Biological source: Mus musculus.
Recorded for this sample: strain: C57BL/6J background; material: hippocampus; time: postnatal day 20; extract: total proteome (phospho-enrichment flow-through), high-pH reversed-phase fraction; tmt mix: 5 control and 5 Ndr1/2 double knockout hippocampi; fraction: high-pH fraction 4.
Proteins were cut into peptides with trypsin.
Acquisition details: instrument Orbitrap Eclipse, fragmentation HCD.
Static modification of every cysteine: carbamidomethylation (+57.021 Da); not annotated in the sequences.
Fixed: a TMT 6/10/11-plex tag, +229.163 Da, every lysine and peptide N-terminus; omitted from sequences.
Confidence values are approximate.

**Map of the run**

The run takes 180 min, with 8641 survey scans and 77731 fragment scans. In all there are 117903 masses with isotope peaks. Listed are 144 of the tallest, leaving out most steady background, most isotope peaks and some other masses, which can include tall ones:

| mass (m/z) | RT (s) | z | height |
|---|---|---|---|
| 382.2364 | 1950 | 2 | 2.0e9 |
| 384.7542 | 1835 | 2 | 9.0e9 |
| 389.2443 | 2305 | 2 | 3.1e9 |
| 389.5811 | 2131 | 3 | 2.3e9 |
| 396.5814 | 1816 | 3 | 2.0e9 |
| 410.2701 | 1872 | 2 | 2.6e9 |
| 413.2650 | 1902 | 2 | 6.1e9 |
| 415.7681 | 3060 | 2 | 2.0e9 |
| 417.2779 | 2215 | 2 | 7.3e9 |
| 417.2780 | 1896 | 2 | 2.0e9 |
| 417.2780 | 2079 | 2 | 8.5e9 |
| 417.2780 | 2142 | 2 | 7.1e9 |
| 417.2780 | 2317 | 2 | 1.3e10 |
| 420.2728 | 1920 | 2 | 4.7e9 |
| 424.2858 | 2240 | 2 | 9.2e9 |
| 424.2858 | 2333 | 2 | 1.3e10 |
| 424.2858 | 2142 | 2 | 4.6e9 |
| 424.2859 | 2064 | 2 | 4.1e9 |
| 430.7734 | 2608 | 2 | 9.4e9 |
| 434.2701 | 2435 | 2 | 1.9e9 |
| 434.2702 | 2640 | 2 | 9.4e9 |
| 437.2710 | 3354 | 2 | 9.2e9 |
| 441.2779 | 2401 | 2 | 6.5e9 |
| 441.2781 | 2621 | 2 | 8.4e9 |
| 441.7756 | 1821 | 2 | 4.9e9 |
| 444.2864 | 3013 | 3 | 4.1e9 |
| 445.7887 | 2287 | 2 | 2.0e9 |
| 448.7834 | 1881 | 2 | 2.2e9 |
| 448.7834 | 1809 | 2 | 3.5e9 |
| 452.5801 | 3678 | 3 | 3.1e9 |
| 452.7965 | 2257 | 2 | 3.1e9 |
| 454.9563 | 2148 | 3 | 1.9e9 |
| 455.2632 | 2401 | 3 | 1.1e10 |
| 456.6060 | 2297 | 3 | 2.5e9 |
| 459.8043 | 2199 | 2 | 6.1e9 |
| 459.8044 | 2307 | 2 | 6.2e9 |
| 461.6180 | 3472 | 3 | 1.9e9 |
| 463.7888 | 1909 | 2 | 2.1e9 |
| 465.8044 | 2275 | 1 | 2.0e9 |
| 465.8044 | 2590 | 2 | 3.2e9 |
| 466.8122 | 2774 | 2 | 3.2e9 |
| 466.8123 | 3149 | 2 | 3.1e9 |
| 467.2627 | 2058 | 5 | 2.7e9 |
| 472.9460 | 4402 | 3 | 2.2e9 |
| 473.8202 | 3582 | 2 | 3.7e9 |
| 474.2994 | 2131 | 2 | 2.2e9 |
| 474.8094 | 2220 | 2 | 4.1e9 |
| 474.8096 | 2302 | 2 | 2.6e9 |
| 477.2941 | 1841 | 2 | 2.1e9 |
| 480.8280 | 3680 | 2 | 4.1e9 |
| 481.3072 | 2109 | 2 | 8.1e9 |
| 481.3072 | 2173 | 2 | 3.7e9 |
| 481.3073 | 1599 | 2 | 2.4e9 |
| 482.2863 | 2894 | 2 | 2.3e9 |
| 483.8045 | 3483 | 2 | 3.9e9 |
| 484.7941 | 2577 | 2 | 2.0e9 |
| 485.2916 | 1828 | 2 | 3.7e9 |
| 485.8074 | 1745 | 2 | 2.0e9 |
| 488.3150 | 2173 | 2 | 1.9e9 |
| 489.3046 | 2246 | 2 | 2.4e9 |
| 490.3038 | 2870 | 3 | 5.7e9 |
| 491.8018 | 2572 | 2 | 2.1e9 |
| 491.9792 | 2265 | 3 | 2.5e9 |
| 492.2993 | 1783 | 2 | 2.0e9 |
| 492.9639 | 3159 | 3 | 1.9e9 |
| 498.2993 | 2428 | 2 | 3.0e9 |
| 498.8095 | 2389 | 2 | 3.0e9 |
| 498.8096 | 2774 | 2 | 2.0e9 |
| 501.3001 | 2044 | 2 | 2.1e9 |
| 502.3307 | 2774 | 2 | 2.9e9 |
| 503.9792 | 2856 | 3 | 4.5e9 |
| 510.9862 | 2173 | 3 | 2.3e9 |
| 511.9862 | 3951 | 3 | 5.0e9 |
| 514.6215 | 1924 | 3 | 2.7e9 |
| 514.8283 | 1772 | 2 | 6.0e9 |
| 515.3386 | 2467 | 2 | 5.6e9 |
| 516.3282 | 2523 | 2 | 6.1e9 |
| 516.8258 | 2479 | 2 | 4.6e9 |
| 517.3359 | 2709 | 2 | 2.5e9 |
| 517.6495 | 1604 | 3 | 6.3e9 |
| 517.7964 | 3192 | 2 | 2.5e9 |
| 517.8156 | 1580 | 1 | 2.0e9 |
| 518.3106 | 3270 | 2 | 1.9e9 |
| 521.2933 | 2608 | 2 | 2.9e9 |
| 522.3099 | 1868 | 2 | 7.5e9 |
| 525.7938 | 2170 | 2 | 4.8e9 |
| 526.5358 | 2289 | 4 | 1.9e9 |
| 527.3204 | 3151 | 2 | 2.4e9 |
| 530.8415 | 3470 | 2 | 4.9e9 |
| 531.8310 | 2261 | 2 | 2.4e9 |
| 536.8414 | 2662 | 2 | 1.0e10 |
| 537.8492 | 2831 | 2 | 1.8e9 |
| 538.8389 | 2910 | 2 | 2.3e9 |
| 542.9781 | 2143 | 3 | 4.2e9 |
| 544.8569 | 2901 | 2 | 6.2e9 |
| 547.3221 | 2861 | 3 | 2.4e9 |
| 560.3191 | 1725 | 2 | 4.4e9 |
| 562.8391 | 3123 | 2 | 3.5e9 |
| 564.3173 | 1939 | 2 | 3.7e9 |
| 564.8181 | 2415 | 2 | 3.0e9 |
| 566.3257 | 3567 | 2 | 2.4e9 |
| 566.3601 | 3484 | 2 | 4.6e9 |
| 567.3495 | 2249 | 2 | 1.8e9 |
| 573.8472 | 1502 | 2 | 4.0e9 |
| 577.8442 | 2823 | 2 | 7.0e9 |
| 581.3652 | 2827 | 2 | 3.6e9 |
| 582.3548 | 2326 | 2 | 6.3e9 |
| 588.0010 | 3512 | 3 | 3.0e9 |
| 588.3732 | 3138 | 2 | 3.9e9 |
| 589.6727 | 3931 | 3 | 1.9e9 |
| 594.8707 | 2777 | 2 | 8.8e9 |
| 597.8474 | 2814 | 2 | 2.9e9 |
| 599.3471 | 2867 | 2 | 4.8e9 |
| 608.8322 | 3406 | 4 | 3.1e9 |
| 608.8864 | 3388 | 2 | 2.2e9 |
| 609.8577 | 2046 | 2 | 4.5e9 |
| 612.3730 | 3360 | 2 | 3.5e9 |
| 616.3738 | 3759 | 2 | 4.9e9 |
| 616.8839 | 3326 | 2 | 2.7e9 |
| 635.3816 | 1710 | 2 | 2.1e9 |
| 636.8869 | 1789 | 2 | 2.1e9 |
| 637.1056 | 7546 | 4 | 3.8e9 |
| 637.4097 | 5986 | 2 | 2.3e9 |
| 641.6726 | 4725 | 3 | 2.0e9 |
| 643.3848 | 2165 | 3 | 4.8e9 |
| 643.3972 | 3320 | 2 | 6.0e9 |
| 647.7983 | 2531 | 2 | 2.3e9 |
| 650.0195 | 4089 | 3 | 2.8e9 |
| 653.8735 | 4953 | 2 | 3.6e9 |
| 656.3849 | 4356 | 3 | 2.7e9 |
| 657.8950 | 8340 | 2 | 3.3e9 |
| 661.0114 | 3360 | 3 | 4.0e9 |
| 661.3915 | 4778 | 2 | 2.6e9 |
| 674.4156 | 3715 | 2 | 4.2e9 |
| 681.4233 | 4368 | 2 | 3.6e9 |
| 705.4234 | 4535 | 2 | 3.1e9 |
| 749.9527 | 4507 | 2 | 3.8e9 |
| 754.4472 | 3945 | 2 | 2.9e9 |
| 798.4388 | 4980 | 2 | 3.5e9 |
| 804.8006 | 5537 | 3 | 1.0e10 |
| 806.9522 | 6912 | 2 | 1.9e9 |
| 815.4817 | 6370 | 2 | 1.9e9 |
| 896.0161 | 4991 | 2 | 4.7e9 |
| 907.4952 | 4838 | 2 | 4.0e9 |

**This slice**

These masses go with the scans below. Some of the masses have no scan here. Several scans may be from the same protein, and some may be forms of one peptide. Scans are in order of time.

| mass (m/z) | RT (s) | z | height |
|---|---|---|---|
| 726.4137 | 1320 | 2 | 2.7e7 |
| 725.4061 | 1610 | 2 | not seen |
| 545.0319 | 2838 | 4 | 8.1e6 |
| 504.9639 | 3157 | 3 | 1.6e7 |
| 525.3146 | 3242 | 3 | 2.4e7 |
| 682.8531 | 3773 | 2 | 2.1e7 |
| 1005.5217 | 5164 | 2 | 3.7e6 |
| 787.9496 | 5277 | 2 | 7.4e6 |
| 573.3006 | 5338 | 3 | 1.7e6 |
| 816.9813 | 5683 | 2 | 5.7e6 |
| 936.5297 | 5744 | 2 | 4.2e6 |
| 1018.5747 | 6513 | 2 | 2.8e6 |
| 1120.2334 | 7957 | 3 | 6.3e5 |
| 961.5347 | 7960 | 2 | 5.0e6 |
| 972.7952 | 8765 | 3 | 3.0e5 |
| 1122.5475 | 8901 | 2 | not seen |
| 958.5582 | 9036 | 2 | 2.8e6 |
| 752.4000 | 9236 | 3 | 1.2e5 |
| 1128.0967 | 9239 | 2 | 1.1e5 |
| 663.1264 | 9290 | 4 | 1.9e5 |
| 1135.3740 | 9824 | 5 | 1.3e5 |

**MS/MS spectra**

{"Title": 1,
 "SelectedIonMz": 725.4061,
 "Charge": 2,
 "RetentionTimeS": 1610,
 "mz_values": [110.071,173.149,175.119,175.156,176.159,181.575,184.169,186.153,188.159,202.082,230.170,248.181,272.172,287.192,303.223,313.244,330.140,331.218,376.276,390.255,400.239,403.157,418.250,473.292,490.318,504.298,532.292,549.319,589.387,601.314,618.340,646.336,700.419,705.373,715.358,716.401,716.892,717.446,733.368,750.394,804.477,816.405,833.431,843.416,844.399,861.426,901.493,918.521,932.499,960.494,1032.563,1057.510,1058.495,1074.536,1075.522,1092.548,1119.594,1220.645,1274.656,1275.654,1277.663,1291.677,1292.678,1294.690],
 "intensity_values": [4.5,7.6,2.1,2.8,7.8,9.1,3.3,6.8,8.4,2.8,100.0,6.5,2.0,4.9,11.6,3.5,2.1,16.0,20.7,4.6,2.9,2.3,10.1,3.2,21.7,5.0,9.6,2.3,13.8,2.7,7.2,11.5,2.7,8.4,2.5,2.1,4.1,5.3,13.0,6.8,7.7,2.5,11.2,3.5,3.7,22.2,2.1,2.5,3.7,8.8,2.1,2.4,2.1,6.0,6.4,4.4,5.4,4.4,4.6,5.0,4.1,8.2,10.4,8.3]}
Fragment ions: 376.276 is y(1) +K; 490.318 is y(2) +N; 589.387 is y(3) +V; 717.446 is y(4) +Q; 804.477 is y(5) +S; 918.521 is y(6) +N; 1032.563 is y(7) +N; 1119.594 is y(8) +S; 331.218 is b(1) +T; 418.250 is b(2) +S; 532.292 is b(3) +N; 646.336 is b(4) +N; 733.368 is b(5) +S; 861.426 is b(6) +Q; 960.494 is b(7) +V; 1074.536 is b(8) +N; 473.292 is y(2)-NH3; 700.419 is y(4)-NH3; 901.493 is y(6)-NH3; 400.239 is b(2)-H2O; 715.358 is b(5)-H2O; 843.416 is b(6)-H2O; 844.399 is b(6)-NH3; 1057.510 is b(8)-NH3; 303.223 is a(1); 390.255 is a(2); 504.298 is a(3); 618.340 is a(4); 705.373 is a(5); 833.431 is a(6); 932.499 is a(7); 716.401 is precursor-H2O^2+; 716.892 is precursor-NH3^2+; 202.082 is internal-SN; 330.140 is internal-NSQ; 403.157 is internal-SNNS; 230.170 is cleaved tag
Call: TSNNSQVNK (confidence 0.99)

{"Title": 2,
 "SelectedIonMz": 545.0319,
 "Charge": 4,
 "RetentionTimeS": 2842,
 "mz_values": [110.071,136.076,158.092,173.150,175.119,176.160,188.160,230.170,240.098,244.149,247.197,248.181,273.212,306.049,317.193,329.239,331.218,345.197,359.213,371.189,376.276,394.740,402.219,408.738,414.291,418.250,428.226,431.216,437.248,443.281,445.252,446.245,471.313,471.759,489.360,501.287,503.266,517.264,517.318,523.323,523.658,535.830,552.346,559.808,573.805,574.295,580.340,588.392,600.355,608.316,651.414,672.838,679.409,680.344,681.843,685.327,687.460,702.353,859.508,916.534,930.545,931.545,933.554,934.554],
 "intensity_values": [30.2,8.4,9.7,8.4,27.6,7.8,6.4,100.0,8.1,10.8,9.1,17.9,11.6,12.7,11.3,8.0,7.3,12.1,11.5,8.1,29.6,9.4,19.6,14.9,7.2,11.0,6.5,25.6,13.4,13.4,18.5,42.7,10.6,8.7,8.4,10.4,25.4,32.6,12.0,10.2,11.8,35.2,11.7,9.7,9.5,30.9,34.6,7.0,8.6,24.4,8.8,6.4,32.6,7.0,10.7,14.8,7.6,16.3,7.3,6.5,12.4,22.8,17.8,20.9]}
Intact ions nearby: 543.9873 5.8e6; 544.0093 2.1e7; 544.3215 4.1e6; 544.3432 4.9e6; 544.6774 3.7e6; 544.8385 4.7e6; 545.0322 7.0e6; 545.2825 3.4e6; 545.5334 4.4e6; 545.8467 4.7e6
Fragment ions: 175.119 is y(1) +R; 317.193 is y(3) +AA; 445.252 is y(4) +Q; 574.295 is y(5) +E; 702.353 is y(6) +Q; 329.239 is b(1) +V; 443.281 is b(2) +N; 580.340 is b(3) +H; 679.409 is b(4) +V; 408.738 is b(5)^2+ +H; 437.248 is b(6)^2+ +G; 517.264 is b(7)^2+ +C; 573.805 is b(8)^2+ +L; 681.843 is b(10)^2+ +SE; 158.092 is y(1)-NH3; 428.226 is y(4)-NH3; 685.327 is y(6)-NH3; 608.316 is b(9)-H2O^2+; 672.838 is b(10)-H2O^2+; 552.346 is a(3); 651.414 is a(4); 371.189 is internal-ELQ; 431.216 is internal-HVHG; 110.071 is imm. H; 230.170 is cleaved tag
Call: VNHVHGCLSELQEQAAR (confidence 0.99)

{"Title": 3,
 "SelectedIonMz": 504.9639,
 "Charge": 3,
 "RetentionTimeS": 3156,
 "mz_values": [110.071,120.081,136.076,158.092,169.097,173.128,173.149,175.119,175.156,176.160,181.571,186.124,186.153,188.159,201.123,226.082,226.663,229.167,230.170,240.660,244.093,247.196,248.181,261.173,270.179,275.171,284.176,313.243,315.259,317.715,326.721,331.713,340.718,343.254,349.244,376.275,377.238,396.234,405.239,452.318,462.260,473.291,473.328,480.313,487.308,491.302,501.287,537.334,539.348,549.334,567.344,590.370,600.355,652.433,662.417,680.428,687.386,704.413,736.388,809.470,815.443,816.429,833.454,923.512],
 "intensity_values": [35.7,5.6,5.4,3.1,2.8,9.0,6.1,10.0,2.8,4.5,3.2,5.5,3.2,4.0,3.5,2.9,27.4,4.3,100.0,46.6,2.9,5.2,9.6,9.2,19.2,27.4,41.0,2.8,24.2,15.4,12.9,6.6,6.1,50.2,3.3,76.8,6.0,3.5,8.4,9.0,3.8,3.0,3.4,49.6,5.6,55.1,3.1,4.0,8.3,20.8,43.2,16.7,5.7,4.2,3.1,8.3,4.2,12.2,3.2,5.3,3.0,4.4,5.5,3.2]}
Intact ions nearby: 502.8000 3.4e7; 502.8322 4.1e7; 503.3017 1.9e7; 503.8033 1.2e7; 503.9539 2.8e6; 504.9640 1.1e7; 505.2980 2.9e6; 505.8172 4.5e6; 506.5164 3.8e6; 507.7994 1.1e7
Fragment ions: 376.275 is y(1) +K; 491.302 is y(2) +D; 590.370 is y(3) +V; 704.413 is y(4) +N; 833.454 is y(5) +E; 343.254 is b(1) +I; 480.313 is b(2) +H; 240.660 is b(2)^2+; 567.344 is b(3) +S; 284.176 is b(3)^2+; 680.428 is b(4) +L; 340.718 is b(4)^2+; 809.470 is b(5) +E; 405.239 is b(5)^2+; 923.512 is b(6) +N; 462.260 is b(6)^2+; 473.291 is y(2)-H2O; 687.386 is y(4)-NH3; 815.443 is y(5)-H2O; 816.429 is y(5)-NH3; 549.334 is b(3)-H2O; 275.171 is b(3)-H2O^2+; 662.417 is b(4)-H2O; 331.713 is b(4)-H2O^2+; 396.234 is b(5)-H2O^2+; 315.259 is a(1); 452.318 is a(2); 539.348 is a(3); 652.433 is a(4); 173.128 is internal-SL-CO; 201.123 is internal-SL; 226.082 is internal-EN-H2O; 244.093 is internal-EN; 110.071 is imm. H; 230.170 is cleaved tag
Call: IHSLENVDK (confidence 0.99)

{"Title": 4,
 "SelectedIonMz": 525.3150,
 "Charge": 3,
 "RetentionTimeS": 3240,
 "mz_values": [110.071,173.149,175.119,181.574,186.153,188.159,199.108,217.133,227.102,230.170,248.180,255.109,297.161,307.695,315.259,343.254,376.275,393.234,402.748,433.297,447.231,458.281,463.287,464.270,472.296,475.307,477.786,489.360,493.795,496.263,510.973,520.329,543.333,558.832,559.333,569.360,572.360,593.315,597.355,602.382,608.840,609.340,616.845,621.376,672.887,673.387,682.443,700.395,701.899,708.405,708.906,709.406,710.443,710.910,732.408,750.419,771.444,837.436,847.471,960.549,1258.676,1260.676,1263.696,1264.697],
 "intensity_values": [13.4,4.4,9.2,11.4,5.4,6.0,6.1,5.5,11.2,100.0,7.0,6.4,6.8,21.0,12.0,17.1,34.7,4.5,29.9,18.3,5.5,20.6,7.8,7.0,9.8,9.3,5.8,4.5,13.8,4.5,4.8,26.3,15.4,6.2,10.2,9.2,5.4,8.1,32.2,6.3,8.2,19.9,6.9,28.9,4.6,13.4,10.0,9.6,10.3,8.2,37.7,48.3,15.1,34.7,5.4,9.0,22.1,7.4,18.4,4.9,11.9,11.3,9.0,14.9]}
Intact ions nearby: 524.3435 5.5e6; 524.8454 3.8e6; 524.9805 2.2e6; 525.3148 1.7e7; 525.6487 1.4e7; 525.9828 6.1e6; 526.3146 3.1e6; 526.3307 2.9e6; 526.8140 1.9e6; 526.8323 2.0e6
Fragment ions: 376.275 is y(1) +K; 433.297 is y(2) +G; 520.329 is y(3) +S; 621.376 is y(4) +T; 750.419 is y(5) +E; 847.471 is y(6) +P; 960.549 is y(7) +L; 558.832 is y(8)^2+ +R; 343.254 is b(1) +I; 458.281 is b(2) +D; 307.695 is b(3)^2+ +R; 732.408 is y(5)-H2O; 597.355 is b(3)-NH3; 710.443 is b(4)-NH3; 315.259 is a(1); 230.170 is cleaved tag
Call: IDRLPETSGK (confidence 0.99)

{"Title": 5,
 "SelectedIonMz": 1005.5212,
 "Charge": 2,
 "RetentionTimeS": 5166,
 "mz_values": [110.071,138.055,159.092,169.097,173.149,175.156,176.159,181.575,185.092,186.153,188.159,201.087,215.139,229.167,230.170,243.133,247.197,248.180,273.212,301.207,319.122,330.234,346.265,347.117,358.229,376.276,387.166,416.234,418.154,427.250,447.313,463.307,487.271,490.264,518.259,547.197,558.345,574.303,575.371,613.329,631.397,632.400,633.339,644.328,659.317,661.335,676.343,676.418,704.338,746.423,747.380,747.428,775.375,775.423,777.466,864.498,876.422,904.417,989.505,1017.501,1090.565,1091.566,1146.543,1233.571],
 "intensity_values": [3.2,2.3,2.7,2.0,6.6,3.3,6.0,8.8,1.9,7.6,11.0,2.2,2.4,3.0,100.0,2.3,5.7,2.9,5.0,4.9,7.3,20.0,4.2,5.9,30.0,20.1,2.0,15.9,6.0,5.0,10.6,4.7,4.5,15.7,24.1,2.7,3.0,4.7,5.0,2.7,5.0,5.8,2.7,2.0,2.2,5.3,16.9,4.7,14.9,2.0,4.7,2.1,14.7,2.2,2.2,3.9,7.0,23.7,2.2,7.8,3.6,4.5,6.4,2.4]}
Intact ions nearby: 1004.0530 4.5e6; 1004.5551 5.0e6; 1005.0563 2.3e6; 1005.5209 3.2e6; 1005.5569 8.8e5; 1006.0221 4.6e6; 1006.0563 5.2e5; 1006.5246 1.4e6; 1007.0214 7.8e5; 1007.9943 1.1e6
Fragment ions: 376.276 is y(1) +K; 447.313 is y(2) +A; 575.371 is y(3) +Q; 676.418 is y(4) +T; 777.466 is y(5) +T; 864.498 is y(6) +S; 358.229 is b(1) +Q; 518.259 is b(2) +C; 704.338 is b(3) +W; 775.375 is b(4) +A; 904.417 is b(5) +E; 1017.501 is b(6) +L; 1146.543 is b(7) +E; 1233.571 is b(8) +S; 558.345 is y(3)-NH3; 330.234 is a(1); 490.264 is a(2); 676.343 is a(3); 747.380 is a(4); 876.422 is a(5); 989.505 is a(6); 201.087 is internal-AE; 215.139 is internal-EL-CO; 243.133 is internal-EL; 319.122 is internal-CW-CO; 347.117 is internal-CW; 387.166 is internal-WAE; 418.154 is internal-CWA; 547.197 is internal-CWAE; 159.092 is imm. W; 230.170 is cleaved tag
Call: QCWAELESTTQAK (confidence 0.99)
Likely co-fragmented peptide: ADASSLTVDVTSPASK [z=2] - 416.234 is b(2); 463.307 is y(2); 487.271 is b(3); 574.303 is b(4); 631.397 is y(4); 661.335 is b(5)

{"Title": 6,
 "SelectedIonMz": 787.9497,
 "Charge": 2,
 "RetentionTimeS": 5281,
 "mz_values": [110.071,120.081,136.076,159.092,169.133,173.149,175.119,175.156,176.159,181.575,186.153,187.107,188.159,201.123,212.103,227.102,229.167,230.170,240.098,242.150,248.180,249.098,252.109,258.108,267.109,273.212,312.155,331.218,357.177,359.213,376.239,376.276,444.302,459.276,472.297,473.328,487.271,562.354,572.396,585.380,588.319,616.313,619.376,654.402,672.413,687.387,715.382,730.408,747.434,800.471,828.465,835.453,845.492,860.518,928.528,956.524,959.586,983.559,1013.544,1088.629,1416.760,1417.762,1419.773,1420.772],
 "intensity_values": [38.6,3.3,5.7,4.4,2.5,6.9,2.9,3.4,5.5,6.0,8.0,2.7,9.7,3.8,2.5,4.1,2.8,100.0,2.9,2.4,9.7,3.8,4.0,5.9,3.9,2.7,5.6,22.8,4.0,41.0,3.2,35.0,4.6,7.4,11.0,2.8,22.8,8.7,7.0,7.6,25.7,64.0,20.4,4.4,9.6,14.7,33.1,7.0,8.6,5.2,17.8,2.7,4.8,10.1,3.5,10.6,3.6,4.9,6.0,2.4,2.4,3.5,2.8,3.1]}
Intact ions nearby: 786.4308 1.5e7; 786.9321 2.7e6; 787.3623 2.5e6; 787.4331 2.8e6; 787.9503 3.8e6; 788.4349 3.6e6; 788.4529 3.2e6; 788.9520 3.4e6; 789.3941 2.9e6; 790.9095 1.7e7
Fragment ions: 376.276 is y(1) +K; 562.354 is y(2) +W; 619.376 is y(3) +G; 747.434 is y(4) +Q; 860.518 is y(5) +L; 959.586 is y(6) +V; 1088.629 is y(7) +E; 359.213 is b(1) +E; 487.271 is b(2) +Q; 616.313 is b(3) +E; 715.382 is b(4) +V; 828.465 is b(5) +L; 956.524 is b(6) +Q; 1013.544 is b(7) +G; 730.408 is y(4)-NH3; 331.218 is a(1); 459.276 is a(2); 588.319 is a(3); 687.387 is a(4); 800.471 is a(5); 928.528 is a(6); 240.098 is internal-QE-H2O; 242.150 is internal-LQ; 258.108 is internal-QE; 357.177 is internal-QEV; 159.092 is imm. W; 230.170 is cleaved tag
Call: EQEVLQGWK (confidence 0.99)

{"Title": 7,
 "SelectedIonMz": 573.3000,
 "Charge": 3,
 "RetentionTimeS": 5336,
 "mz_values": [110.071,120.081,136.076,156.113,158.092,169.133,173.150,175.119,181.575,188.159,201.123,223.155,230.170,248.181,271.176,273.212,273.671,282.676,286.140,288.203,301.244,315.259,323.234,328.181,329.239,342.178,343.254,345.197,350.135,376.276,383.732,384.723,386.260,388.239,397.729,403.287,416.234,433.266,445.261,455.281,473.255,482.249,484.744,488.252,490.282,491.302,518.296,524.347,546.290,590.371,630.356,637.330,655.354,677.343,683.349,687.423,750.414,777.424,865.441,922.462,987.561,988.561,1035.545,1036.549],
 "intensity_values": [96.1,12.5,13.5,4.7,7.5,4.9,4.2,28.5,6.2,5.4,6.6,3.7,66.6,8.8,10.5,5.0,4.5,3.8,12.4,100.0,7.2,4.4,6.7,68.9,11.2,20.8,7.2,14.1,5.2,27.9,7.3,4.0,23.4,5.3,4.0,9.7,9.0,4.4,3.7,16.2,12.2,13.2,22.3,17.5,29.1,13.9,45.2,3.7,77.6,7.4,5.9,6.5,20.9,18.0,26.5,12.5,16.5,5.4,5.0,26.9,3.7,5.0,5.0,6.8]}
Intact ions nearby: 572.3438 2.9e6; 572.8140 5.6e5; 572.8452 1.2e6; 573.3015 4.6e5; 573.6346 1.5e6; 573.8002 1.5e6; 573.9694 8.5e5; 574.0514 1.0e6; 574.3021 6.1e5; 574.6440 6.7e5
Fragment ions: 175.119 is y(1) +R; 288.203 is y(2) +L; 637.330 is y(5) +YAD; 750.414 is y(6) +L; 865.441 is y(7) +D; 922.462 is y(8) +G; 1035.545 is y(9) +I; 329.239 is b(1) +V; 386.260 is b(2) +G; 546.290 is b(3) +C; 683.349 is b(4) +H; 342.178 is b(4)^2+; 484.744 is b(7)^2+ +IGD; 158.092 is y(1)-NH3; 271.176 is y(2)-NH3; 301.244 is a(1); 518.296 is a(3); 655.354 is a(4); 286.140 is internal-IGD; 350.135 is internal-YAD; 110.071 is imm. H; 136.076 is imm. Y; 230.170 is cleaved tag
Call: VGCHIGDLYADLR (confidence 0.99)

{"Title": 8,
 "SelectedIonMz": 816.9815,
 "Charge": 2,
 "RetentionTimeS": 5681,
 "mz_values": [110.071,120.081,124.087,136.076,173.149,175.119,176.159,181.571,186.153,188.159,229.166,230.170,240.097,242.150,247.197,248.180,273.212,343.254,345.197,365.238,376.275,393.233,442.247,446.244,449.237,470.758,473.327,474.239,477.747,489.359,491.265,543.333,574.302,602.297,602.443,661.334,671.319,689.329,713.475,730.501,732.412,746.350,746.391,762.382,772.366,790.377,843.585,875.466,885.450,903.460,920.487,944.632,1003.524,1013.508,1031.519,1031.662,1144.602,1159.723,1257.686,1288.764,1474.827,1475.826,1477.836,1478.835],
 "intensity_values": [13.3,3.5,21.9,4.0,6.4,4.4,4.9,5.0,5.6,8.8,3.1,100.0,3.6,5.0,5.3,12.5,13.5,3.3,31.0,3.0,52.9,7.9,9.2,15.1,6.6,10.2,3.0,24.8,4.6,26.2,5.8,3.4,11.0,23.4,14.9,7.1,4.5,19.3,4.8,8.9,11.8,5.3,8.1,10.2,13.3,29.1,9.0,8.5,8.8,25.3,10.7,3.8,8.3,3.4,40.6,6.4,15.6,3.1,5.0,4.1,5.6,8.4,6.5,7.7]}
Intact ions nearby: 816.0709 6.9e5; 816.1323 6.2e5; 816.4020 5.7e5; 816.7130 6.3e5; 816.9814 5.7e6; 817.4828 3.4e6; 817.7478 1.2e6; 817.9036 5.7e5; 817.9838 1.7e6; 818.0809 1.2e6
Fragment ions: 376.275 is y(1) +K; 489.359 is y(2) +L; 602.443 is y(3) +L; 730.501 is y(4) +Q; 843.585 is y(5) +L; 944.632 is y(6) +T; 1031.662 is y(7) +S; 1159.723 is y(8) +Q; 1288.764 is y(9) +E; 345.197 is b(1) +D; 474.239 is b(2) +E; 602.297 is b(3) +Q; 689.329 is b(4) +S; 790.377 is b(5) +T; 903.460 is b(6) +L; 1031.519 is b(7) +Q; 1144.602 is b(8) +L; 1257.686 is b(9) +L; 713.475 is y(4)-NH3; 671.319 is b(4)-H2O; 772.366 is b(5)-H2O; 885.450 is b(6)-H2O; 1013.508 is b(7)-H2O; 446.244 is a(2); 574.302 is a(3); 661.334 is a(4); 762.382 is a(5); 875.466 is a(6); 1003.524 is a(7); 242.150 is internal-LQ; 230.170 is cleaved tag
Call: DEQSTLQLLK (confidence 0.99)

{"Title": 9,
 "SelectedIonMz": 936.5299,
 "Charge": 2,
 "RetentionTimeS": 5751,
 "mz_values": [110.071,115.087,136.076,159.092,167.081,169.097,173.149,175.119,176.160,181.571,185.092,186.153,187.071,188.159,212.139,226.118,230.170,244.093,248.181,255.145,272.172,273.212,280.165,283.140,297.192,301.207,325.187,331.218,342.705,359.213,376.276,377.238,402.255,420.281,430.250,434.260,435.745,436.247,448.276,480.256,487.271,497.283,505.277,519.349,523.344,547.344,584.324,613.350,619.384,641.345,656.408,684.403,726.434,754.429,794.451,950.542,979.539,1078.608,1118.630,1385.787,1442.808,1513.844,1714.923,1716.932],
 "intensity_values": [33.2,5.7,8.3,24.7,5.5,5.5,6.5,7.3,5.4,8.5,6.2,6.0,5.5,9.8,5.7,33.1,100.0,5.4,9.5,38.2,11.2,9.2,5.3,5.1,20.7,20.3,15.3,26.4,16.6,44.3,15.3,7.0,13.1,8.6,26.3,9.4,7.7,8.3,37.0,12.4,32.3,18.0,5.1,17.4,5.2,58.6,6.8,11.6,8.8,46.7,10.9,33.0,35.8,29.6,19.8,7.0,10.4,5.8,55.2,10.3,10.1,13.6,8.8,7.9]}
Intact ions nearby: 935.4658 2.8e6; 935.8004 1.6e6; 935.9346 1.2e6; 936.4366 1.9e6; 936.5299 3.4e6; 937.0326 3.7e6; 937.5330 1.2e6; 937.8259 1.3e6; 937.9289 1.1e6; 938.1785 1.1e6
Fragment ions: 175.119 is y(1) +R; 272.172 is y(2) +P; 497.283 is y(4) +PQ; 794.451 is y(7) +PSL; 950.542 is y(9) +GV; 1118.630 is y(11) +PA; 1385.787 is y(14) +PGI; 1442.808 is y(15) +G; 1513.844 is y(16) +A; 359.213 is b(1) +E; 430.250 is b(2) +A; 487.271 is b(3) +G; 584.324 is b(4) +P; 641.345 is b(5) +G; 754.429 is b(6) +I; 979.539 is b(9) +PAG; 1078.608 is b(10) +V; 255.145 is y(2)-NH3; 480.256 is y(4)-NH3; 331.218 is a(1); 402.255 is a(2); 613.350 is a(5); 726.434 is a(6); 167.081 is internal-PS-H2O; 169.097 is internal-PA; 185.092 is internal-PS; 226.118 is internal-PQ; 283.140 is internal-AGPG; 325.187 is internal-GPGI; 230.170 is cleaved tag
Call: EAGPGIPAGVPSLPQPR (confidence 0.99)

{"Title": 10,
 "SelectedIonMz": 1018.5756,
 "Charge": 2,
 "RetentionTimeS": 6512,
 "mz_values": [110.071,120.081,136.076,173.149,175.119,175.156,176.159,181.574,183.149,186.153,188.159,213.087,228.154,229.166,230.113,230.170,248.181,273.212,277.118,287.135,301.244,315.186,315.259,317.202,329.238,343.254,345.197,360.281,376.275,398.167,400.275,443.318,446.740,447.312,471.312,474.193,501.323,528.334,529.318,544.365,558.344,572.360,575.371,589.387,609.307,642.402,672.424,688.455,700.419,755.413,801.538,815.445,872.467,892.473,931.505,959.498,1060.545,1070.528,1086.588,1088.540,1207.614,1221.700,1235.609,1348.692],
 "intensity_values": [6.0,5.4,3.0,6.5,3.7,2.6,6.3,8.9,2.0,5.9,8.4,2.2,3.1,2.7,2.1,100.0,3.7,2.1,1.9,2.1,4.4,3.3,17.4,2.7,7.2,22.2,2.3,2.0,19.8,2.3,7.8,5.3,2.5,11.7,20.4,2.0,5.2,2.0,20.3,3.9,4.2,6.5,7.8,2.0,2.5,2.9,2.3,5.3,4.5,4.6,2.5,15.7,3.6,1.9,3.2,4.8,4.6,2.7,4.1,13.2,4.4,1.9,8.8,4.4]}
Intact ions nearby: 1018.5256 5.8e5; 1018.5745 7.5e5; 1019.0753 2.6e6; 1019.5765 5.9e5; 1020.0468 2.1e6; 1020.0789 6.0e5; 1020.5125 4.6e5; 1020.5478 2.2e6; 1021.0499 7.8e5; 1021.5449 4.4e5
Fragment ions: 376.275 is y(1) +K; 447.312 is y(2) +A; 575.371 is y(3) +Q; 688.455 is y(4) +L; 801.538 is y(5) +L; 1221.700 is y(9); 343.254 is b(1) +L; 471.312 is b(2) +Q; 572.360 is b(3) +T; 700.419 is b(4) +Q; 815.445 is b(5) +D; 872.467 is b(6) +G; 959.498 is b(7) +S; 1088.540 is b(8) +E; 1235.609 is b(9) +F; 1348.692 is b(10) +L; 558.344 is y(3)-NH3; 1070.528 is b(8)-H2O; 315.259 is a(1); 443.318 is a(2); 544.365 is a(3); 672.424 is a(4); 931.505 is a(7); 1060.545 is a(8); 1207.614 is a(9); 230.113 is internal-QT; 277.118 is internal-EF; 120.081 is imm. F; 230.170 is cleaved tag
Call: LQTQDGSEFLLQAK (confidence 0.99)

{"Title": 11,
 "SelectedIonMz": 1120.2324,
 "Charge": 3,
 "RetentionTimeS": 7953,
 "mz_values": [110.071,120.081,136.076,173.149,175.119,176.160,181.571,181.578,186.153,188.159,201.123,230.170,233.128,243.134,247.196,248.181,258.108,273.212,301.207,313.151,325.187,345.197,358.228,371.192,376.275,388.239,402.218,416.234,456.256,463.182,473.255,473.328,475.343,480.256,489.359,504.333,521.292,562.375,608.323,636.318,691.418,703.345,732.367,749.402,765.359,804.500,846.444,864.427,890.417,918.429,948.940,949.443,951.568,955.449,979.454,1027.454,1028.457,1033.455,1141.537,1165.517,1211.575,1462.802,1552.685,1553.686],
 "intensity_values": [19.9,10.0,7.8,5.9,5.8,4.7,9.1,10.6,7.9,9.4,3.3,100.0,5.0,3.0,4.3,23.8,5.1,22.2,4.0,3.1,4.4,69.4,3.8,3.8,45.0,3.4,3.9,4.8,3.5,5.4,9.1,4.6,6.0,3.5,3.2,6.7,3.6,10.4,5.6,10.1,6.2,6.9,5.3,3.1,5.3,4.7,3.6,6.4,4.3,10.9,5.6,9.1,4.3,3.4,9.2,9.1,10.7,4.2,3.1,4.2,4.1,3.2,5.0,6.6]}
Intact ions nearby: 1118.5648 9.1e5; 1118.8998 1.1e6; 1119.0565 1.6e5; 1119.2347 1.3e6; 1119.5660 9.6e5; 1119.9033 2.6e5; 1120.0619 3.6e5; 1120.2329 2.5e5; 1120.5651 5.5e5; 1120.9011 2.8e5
Fragment ions: 376.275 is y(1) +K; 475.343 is y(2) +V; 562.375 is y(3) +S; 691.418 is y(4) +E; 804.500 is y(5) +L; 951.568 is y(6) +F; 1462.802 is y(11); 345.197 is b(1) +N(deam); 402.218 is b(2) +G; 636.318 is b(4) +FS; 749.402 is b(5) +L; 864.427 is b(6) +D; 979.454 is b(7) +D; 1165.517 is b(9) +GE; 948.940 is b(15)^2+; 521.292 is a(3); 608.323 is a(4); 313.151 is internal-PTN; 456.256 is internal-GELR; 463.182 is internal-PYSD; 120.081 is imm. F; 136.076 is imm. Y; 230.170 is cleaved tag; 949.443 is b(15)^2+ M+1
Call: N(deam)GFSLDDGELRPYSDPTNAQFLESVK (confidence 0.99)

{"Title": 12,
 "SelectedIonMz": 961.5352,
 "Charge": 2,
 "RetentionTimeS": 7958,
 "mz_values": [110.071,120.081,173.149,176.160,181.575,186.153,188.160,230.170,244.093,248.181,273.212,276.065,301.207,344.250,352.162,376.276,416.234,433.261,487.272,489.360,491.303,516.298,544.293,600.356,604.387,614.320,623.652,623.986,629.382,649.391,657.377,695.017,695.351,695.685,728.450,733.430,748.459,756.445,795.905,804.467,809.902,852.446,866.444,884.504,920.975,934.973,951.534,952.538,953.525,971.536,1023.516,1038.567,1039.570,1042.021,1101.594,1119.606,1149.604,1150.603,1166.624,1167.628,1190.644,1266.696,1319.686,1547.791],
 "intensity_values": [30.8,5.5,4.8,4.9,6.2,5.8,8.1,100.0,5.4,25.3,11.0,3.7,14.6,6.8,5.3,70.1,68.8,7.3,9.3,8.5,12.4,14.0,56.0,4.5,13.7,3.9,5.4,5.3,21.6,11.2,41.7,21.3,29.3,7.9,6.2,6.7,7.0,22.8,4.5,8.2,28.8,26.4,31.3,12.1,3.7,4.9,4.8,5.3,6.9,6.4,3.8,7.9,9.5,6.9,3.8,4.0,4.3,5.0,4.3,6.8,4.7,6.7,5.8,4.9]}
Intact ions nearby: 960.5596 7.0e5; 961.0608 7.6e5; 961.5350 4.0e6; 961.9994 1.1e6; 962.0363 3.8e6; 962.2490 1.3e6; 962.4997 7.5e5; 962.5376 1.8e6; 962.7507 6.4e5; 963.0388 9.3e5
Fragment ions: 376.276 is y(1) +K; 491.303 is y(2) +D; 604.387 is y(3) +L; 733.430 is y(4) +E; 804.467 is y(5) +A; 951.534 is y(6) +F; 1038.567 is y(7) +S; 1166.624 is y(8) +Q; 301.207 is b(1) +A; 416.234 is b(2) +D; 544.293 is b(3) +Q; 657.377 is b(4) +L; 756.445 is b(5) +V; 884.504 is b(6) +Q; 971.536 is b(7) +S; 1149.604 is y(8)-NH3; 953.525 is b(7)-H2O; 273.212 is a(1); 516.298 is a(3); 629.382 is a(4); 728.450 is a(5); 952.538 is precursor-H2O^2+; 244.093 is internal-DQ; 120.081 is imm. F; 230.170 is cleaved tag; 1039.570 is y(7) M+1; 1150.603 is y(8)-NH3 M+1
Call: ADQLVQSFAELDK (confidence 0.99)

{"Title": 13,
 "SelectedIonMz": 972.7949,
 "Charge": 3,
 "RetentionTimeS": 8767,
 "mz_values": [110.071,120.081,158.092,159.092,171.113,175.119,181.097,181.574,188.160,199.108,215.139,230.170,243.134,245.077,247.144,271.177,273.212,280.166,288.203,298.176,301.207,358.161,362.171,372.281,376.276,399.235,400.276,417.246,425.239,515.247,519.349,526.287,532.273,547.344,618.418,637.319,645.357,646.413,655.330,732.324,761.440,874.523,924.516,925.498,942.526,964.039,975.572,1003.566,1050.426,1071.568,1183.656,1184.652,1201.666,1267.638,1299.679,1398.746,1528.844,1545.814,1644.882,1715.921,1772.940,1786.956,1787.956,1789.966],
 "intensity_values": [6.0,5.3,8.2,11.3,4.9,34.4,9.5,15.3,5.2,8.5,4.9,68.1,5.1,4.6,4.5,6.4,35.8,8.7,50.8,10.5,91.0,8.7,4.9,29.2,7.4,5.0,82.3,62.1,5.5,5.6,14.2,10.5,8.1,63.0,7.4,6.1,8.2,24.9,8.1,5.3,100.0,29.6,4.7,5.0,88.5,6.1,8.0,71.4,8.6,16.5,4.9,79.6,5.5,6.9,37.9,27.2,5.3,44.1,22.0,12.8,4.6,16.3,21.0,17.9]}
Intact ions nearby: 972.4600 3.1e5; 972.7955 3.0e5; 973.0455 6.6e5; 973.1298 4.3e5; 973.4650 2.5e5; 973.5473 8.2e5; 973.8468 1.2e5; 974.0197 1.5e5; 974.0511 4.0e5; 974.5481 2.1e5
Fragment ions: 175.119 is y(1) +R; 280.166 is y(5)^2+; 1267.638 is y(12); 732.324 is b(4); 1050.426 is b(7) +M(ox)NG; 158.092 is y(1)-NH3; 110.071 is imm. H; 159.092 is imm. W; 230.170 is cleaved tag
Call: DEEEM(ox)NGWLEAVANSVAEHAEIAR selected as M+1 (confidence 0.40)

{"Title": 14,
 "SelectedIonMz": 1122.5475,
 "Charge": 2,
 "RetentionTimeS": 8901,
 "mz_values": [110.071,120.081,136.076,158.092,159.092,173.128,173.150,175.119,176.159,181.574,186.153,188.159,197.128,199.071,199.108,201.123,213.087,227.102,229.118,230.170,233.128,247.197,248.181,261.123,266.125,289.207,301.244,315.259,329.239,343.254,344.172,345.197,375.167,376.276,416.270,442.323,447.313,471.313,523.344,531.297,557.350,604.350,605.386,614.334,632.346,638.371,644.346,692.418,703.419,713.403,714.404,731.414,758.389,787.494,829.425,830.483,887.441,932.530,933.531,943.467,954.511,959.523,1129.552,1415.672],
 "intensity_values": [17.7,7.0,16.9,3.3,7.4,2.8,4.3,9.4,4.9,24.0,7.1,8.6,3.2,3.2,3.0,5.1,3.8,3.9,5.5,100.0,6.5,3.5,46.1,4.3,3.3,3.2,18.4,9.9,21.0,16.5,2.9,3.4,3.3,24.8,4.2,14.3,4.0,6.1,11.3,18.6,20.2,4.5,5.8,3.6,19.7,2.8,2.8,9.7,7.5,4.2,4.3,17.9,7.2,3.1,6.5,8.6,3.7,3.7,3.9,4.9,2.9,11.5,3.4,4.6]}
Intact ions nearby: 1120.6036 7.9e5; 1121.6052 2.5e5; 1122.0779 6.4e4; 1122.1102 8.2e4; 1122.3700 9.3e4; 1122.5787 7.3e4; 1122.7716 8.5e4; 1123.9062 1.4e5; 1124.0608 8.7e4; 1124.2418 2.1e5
Fragment ions: 175.119 is y(1) +R; 887.441 is y(6); 1415.672 is y(10); 343.254 is b(1) +L; 471.313 is b(2) +Q; 714.404 is b(4) +QD; 829.425 is b(5) +D; 943.467 is b(6) +N; 1129.552 is b(7) +W; 158.092 is y(1)-NH3; 344.172 is y(2)-NH3; 315.259 is a(1); 136.076 is imm. Y; 159.092 is imm. W; 230.170 is cleaved tag
Call: LQQDDNWVESYLYWR (confidence 0.99)

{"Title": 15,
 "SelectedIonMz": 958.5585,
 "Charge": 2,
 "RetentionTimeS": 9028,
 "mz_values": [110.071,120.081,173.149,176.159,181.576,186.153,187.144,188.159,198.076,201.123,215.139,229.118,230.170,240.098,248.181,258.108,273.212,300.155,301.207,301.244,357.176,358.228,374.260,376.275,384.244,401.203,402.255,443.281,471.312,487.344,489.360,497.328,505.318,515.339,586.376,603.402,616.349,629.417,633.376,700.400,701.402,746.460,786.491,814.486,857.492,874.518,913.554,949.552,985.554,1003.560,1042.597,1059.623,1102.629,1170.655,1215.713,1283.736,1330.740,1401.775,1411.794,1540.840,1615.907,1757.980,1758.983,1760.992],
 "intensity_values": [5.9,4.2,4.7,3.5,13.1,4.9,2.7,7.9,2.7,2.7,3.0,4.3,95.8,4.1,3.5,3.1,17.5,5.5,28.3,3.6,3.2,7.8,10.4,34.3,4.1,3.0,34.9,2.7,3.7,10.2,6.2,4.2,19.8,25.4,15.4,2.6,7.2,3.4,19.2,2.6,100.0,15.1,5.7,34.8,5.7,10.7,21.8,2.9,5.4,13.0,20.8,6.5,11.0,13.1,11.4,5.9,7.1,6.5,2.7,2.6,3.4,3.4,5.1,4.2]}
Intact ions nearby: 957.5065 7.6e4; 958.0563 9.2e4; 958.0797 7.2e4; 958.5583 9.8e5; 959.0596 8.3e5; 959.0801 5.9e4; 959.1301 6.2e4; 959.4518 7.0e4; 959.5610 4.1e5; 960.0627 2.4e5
Fragment ions: 376.275 is y(1) +K; 505.318 is y(2) +E; 633.376 is y(3) +Q; 746.460 is y(4) +L; 874.518 is y(5) +Q; 1003.560 is y(6) +E; 1102.629 is y(7) +V; 1215.713 is y(8) +I; 1330.740 is y(9) +D; 1401.775 is y(10) +A; 1615.907 is y(12) +TL; 301.207 is b(1) +A; 402.255 is b(2) +T; 515.339 is b(3) +L; 586.376 is b(4) +A; 701.402 is b(5) +D; 814.486 is b(6) +I; 913.554 is b(7) +V; 1042.597 is b(8) +E; 1170.655 is b(9) +Q; 1283.736 is b(10) +L; 1411.794 is b(11) +Q; 1540.840 is b(12) +E; 616.349 is y(3)-NH3; 857.492 is y(5)-NH3; 985.554 is y(6)-H2O; 384.244 is b(2)-H2O; 497.328 is b(3)-H2O; 273.212 is a(1); 374.260 is a(2); 487.344 is a(3); 786.491 is a(6); 949.552 is precursor-H2O^2+; 187.144 is internal-TL-CO; 201.123 is internal-DI-CO; 215.139 is internal-TL; 229.118 is internal-DI; 240.098 is internal-EQ-H2O; 258.108 is internal-EQ; 300.155 is internal-LAD; 357.176 is internal-VEQ; 401.203 is internal-TLAD; 230.170 is cleaved tag
Call: ATLADIVEQLQEK (confidence 0.99)

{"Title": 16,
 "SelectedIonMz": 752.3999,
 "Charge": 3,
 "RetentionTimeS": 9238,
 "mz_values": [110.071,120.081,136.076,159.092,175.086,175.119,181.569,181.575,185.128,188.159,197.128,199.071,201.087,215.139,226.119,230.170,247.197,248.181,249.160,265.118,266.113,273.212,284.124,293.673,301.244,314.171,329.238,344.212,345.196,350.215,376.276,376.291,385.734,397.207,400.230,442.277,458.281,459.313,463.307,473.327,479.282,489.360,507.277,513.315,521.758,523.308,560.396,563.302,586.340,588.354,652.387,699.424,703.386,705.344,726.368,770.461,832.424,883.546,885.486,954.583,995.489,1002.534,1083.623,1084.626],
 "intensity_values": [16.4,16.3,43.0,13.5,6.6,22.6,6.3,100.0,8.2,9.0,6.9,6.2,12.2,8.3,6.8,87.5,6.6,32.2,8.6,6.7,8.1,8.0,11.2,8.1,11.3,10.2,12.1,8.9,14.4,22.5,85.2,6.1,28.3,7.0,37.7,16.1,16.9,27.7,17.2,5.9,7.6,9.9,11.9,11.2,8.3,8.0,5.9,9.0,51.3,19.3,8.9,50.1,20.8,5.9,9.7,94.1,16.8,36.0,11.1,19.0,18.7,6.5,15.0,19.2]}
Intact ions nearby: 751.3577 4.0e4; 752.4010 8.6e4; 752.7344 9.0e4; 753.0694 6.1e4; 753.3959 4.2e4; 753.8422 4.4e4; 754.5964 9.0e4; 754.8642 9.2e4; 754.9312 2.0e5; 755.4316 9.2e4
Fragment ions: 376.276 is y(1) +K; 523.308 is y(2) +M(ox); 345.196 is b(1) +D; 458.281 is b(2) +L; 586.340 is b(3) +Q; 699.424 is b(4) +L; 770.461 is b(5) +A; 883.546 is b(6) +L; 954.583 is b(7) +A; 1083.623 is b(8) +E; 459.313 is y(2)-CH4SO; 588.354 is y(3)-CH4SO; 703.386 is y(4)-CH4SO; 832.424 is y(5)-CH4SO; 995.489 is y(6)-CH4SO; 314.171 is internal-LAE; 136.076 is imm. Y; 230.170 is cleaved tag; 1084.626 is b(8) M+1
Call: DLQLALAELYEDEM(ox)K (confidence 0.99)

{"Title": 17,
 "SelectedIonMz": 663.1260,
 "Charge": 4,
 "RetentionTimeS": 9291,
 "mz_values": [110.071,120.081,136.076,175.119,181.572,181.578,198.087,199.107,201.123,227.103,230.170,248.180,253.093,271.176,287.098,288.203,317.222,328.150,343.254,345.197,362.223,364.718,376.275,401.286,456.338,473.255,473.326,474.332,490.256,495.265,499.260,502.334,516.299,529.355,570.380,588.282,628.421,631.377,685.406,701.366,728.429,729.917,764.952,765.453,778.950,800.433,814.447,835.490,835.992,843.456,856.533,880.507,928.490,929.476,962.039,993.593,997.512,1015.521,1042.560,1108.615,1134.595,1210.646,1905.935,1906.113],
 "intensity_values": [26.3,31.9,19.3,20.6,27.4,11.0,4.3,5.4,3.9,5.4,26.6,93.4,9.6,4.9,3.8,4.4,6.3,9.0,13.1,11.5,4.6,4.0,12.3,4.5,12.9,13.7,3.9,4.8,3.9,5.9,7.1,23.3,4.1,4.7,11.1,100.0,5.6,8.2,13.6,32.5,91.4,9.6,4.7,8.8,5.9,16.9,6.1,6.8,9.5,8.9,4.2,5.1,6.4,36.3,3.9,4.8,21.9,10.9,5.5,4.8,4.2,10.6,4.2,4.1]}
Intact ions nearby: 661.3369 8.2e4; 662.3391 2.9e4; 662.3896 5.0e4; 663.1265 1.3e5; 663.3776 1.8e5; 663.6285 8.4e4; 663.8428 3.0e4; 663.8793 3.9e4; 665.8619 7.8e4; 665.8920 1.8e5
Fragment ions: nothing assigned
Call: unassigned

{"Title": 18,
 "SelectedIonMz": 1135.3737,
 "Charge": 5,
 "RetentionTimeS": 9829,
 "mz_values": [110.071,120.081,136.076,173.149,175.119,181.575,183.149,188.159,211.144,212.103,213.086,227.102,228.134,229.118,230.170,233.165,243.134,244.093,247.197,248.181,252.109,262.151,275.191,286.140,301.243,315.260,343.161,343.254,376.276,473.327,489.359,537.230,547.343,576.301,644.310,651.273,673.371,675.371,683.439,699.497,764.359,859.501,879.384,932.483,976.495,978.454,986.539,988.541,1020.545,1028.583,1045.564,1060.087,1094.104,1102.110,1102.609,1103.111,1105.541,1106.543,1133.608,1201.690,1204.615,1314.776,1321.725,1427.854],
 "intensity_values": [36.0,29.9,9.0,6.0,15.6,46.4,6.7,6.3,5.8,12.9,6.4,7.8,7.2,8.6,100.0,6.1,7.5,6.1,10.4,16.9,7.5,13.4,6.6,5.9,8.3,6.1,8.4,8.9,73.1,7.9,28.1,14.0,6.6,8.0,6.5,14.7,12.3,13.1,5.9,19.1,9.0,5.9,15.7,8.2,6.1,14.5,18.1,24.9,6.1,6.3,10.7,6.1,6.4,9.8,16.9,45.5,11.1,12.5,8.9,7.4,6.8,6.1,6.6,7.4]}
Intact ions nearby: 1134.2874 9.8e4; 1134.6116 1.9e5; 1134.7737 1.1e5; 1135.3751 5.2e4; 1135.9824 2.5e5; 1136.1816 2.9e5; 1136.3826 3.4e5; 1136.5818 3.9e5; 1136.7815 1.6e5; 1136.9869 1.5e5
Fragment ions: nothing assigned
Call: unidentified

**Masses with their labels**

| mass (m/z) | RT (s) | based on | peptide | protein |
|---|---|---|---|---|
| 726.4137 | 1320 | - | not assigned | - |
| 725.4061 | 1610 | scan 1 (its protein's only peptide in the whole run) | TSNNSQVNK | Serinc1 (rests on one peptide) |
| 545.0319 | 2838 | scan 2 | VNHVHGCLSELQEQAAR | Sptbn4 |
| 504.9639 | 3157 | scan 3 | IHSLENVDK | Sptbn4 |
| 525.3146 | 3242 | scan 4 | IDRLPETSGK | Sptbn4 |
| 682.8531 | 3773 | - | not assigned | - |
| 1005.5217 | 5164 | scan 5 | QCWAELESTTQAK | Sptbn4 |
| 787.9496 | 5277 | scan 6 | EQEVLQGWK | Sptbn4 |
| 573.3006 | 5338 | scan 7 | VGCHIGDLYADLR | Sptbn4 |
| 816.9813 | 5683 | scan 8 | DEQSTLQLLK | Sptbn4 |
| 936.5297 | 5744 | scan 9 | EAGPGIPAGVPSLPQPR | Sptbn4 |
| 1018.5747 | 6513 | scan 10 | LQTQDGSEFLLQAK | Sptbn4 |
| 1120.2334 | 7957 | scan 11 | N(deam)GFSLDDGELRPYSDPTNAQFLESVK | Ubxn2b |
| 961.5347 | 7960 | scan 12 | ADQLVQSFAELDK | Sptbn4 |
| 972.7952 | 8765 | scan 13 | DEEEM(ox)NGWLEAVANSVAEHAEIAR selected as M+1 (only a guess) | Sptbn4, if the peptide is right |
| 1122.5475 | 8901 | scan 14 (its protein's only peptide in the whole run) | LQQDDNWVESYLYWR | Mospd2 (rests on one peptide) |
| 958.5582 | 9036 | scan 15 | ATLADIVEQLQEK | Sptbn4 |
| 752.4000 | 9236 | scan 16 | DLQLALAELYEDEM(ox)K | Ubxn2b |
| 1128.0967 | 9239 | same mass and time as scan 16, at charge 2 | DLQLALAELYEDEM(ox)K | Ubxn2b |
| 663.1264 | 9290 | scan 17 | not assigned | - |
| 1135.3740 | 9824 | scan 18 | not assigned | - |

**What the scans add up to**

- Scans 2, 3, 4, 5, 6, 7, 8, 9, 10, 12 and 15: 11 peptides of Spectrin beta chain (Sptbn4, Q8VIE5). These scans cover residues 79-91, 118-126, 620-636, 1386-1398, 1408-1420, 1648-1657, 1913-1921, 2188-2197, 2317-2346 and 2494-2507 of its 2561 residues. Scan 13 may belong here too.
- Scans 11 and 16: 2 peptides of UBX domain-containing protein 2B (Ubxn2b, Q0KL01). These scans cover residues 26-40 and 151-176 of its 331 residues.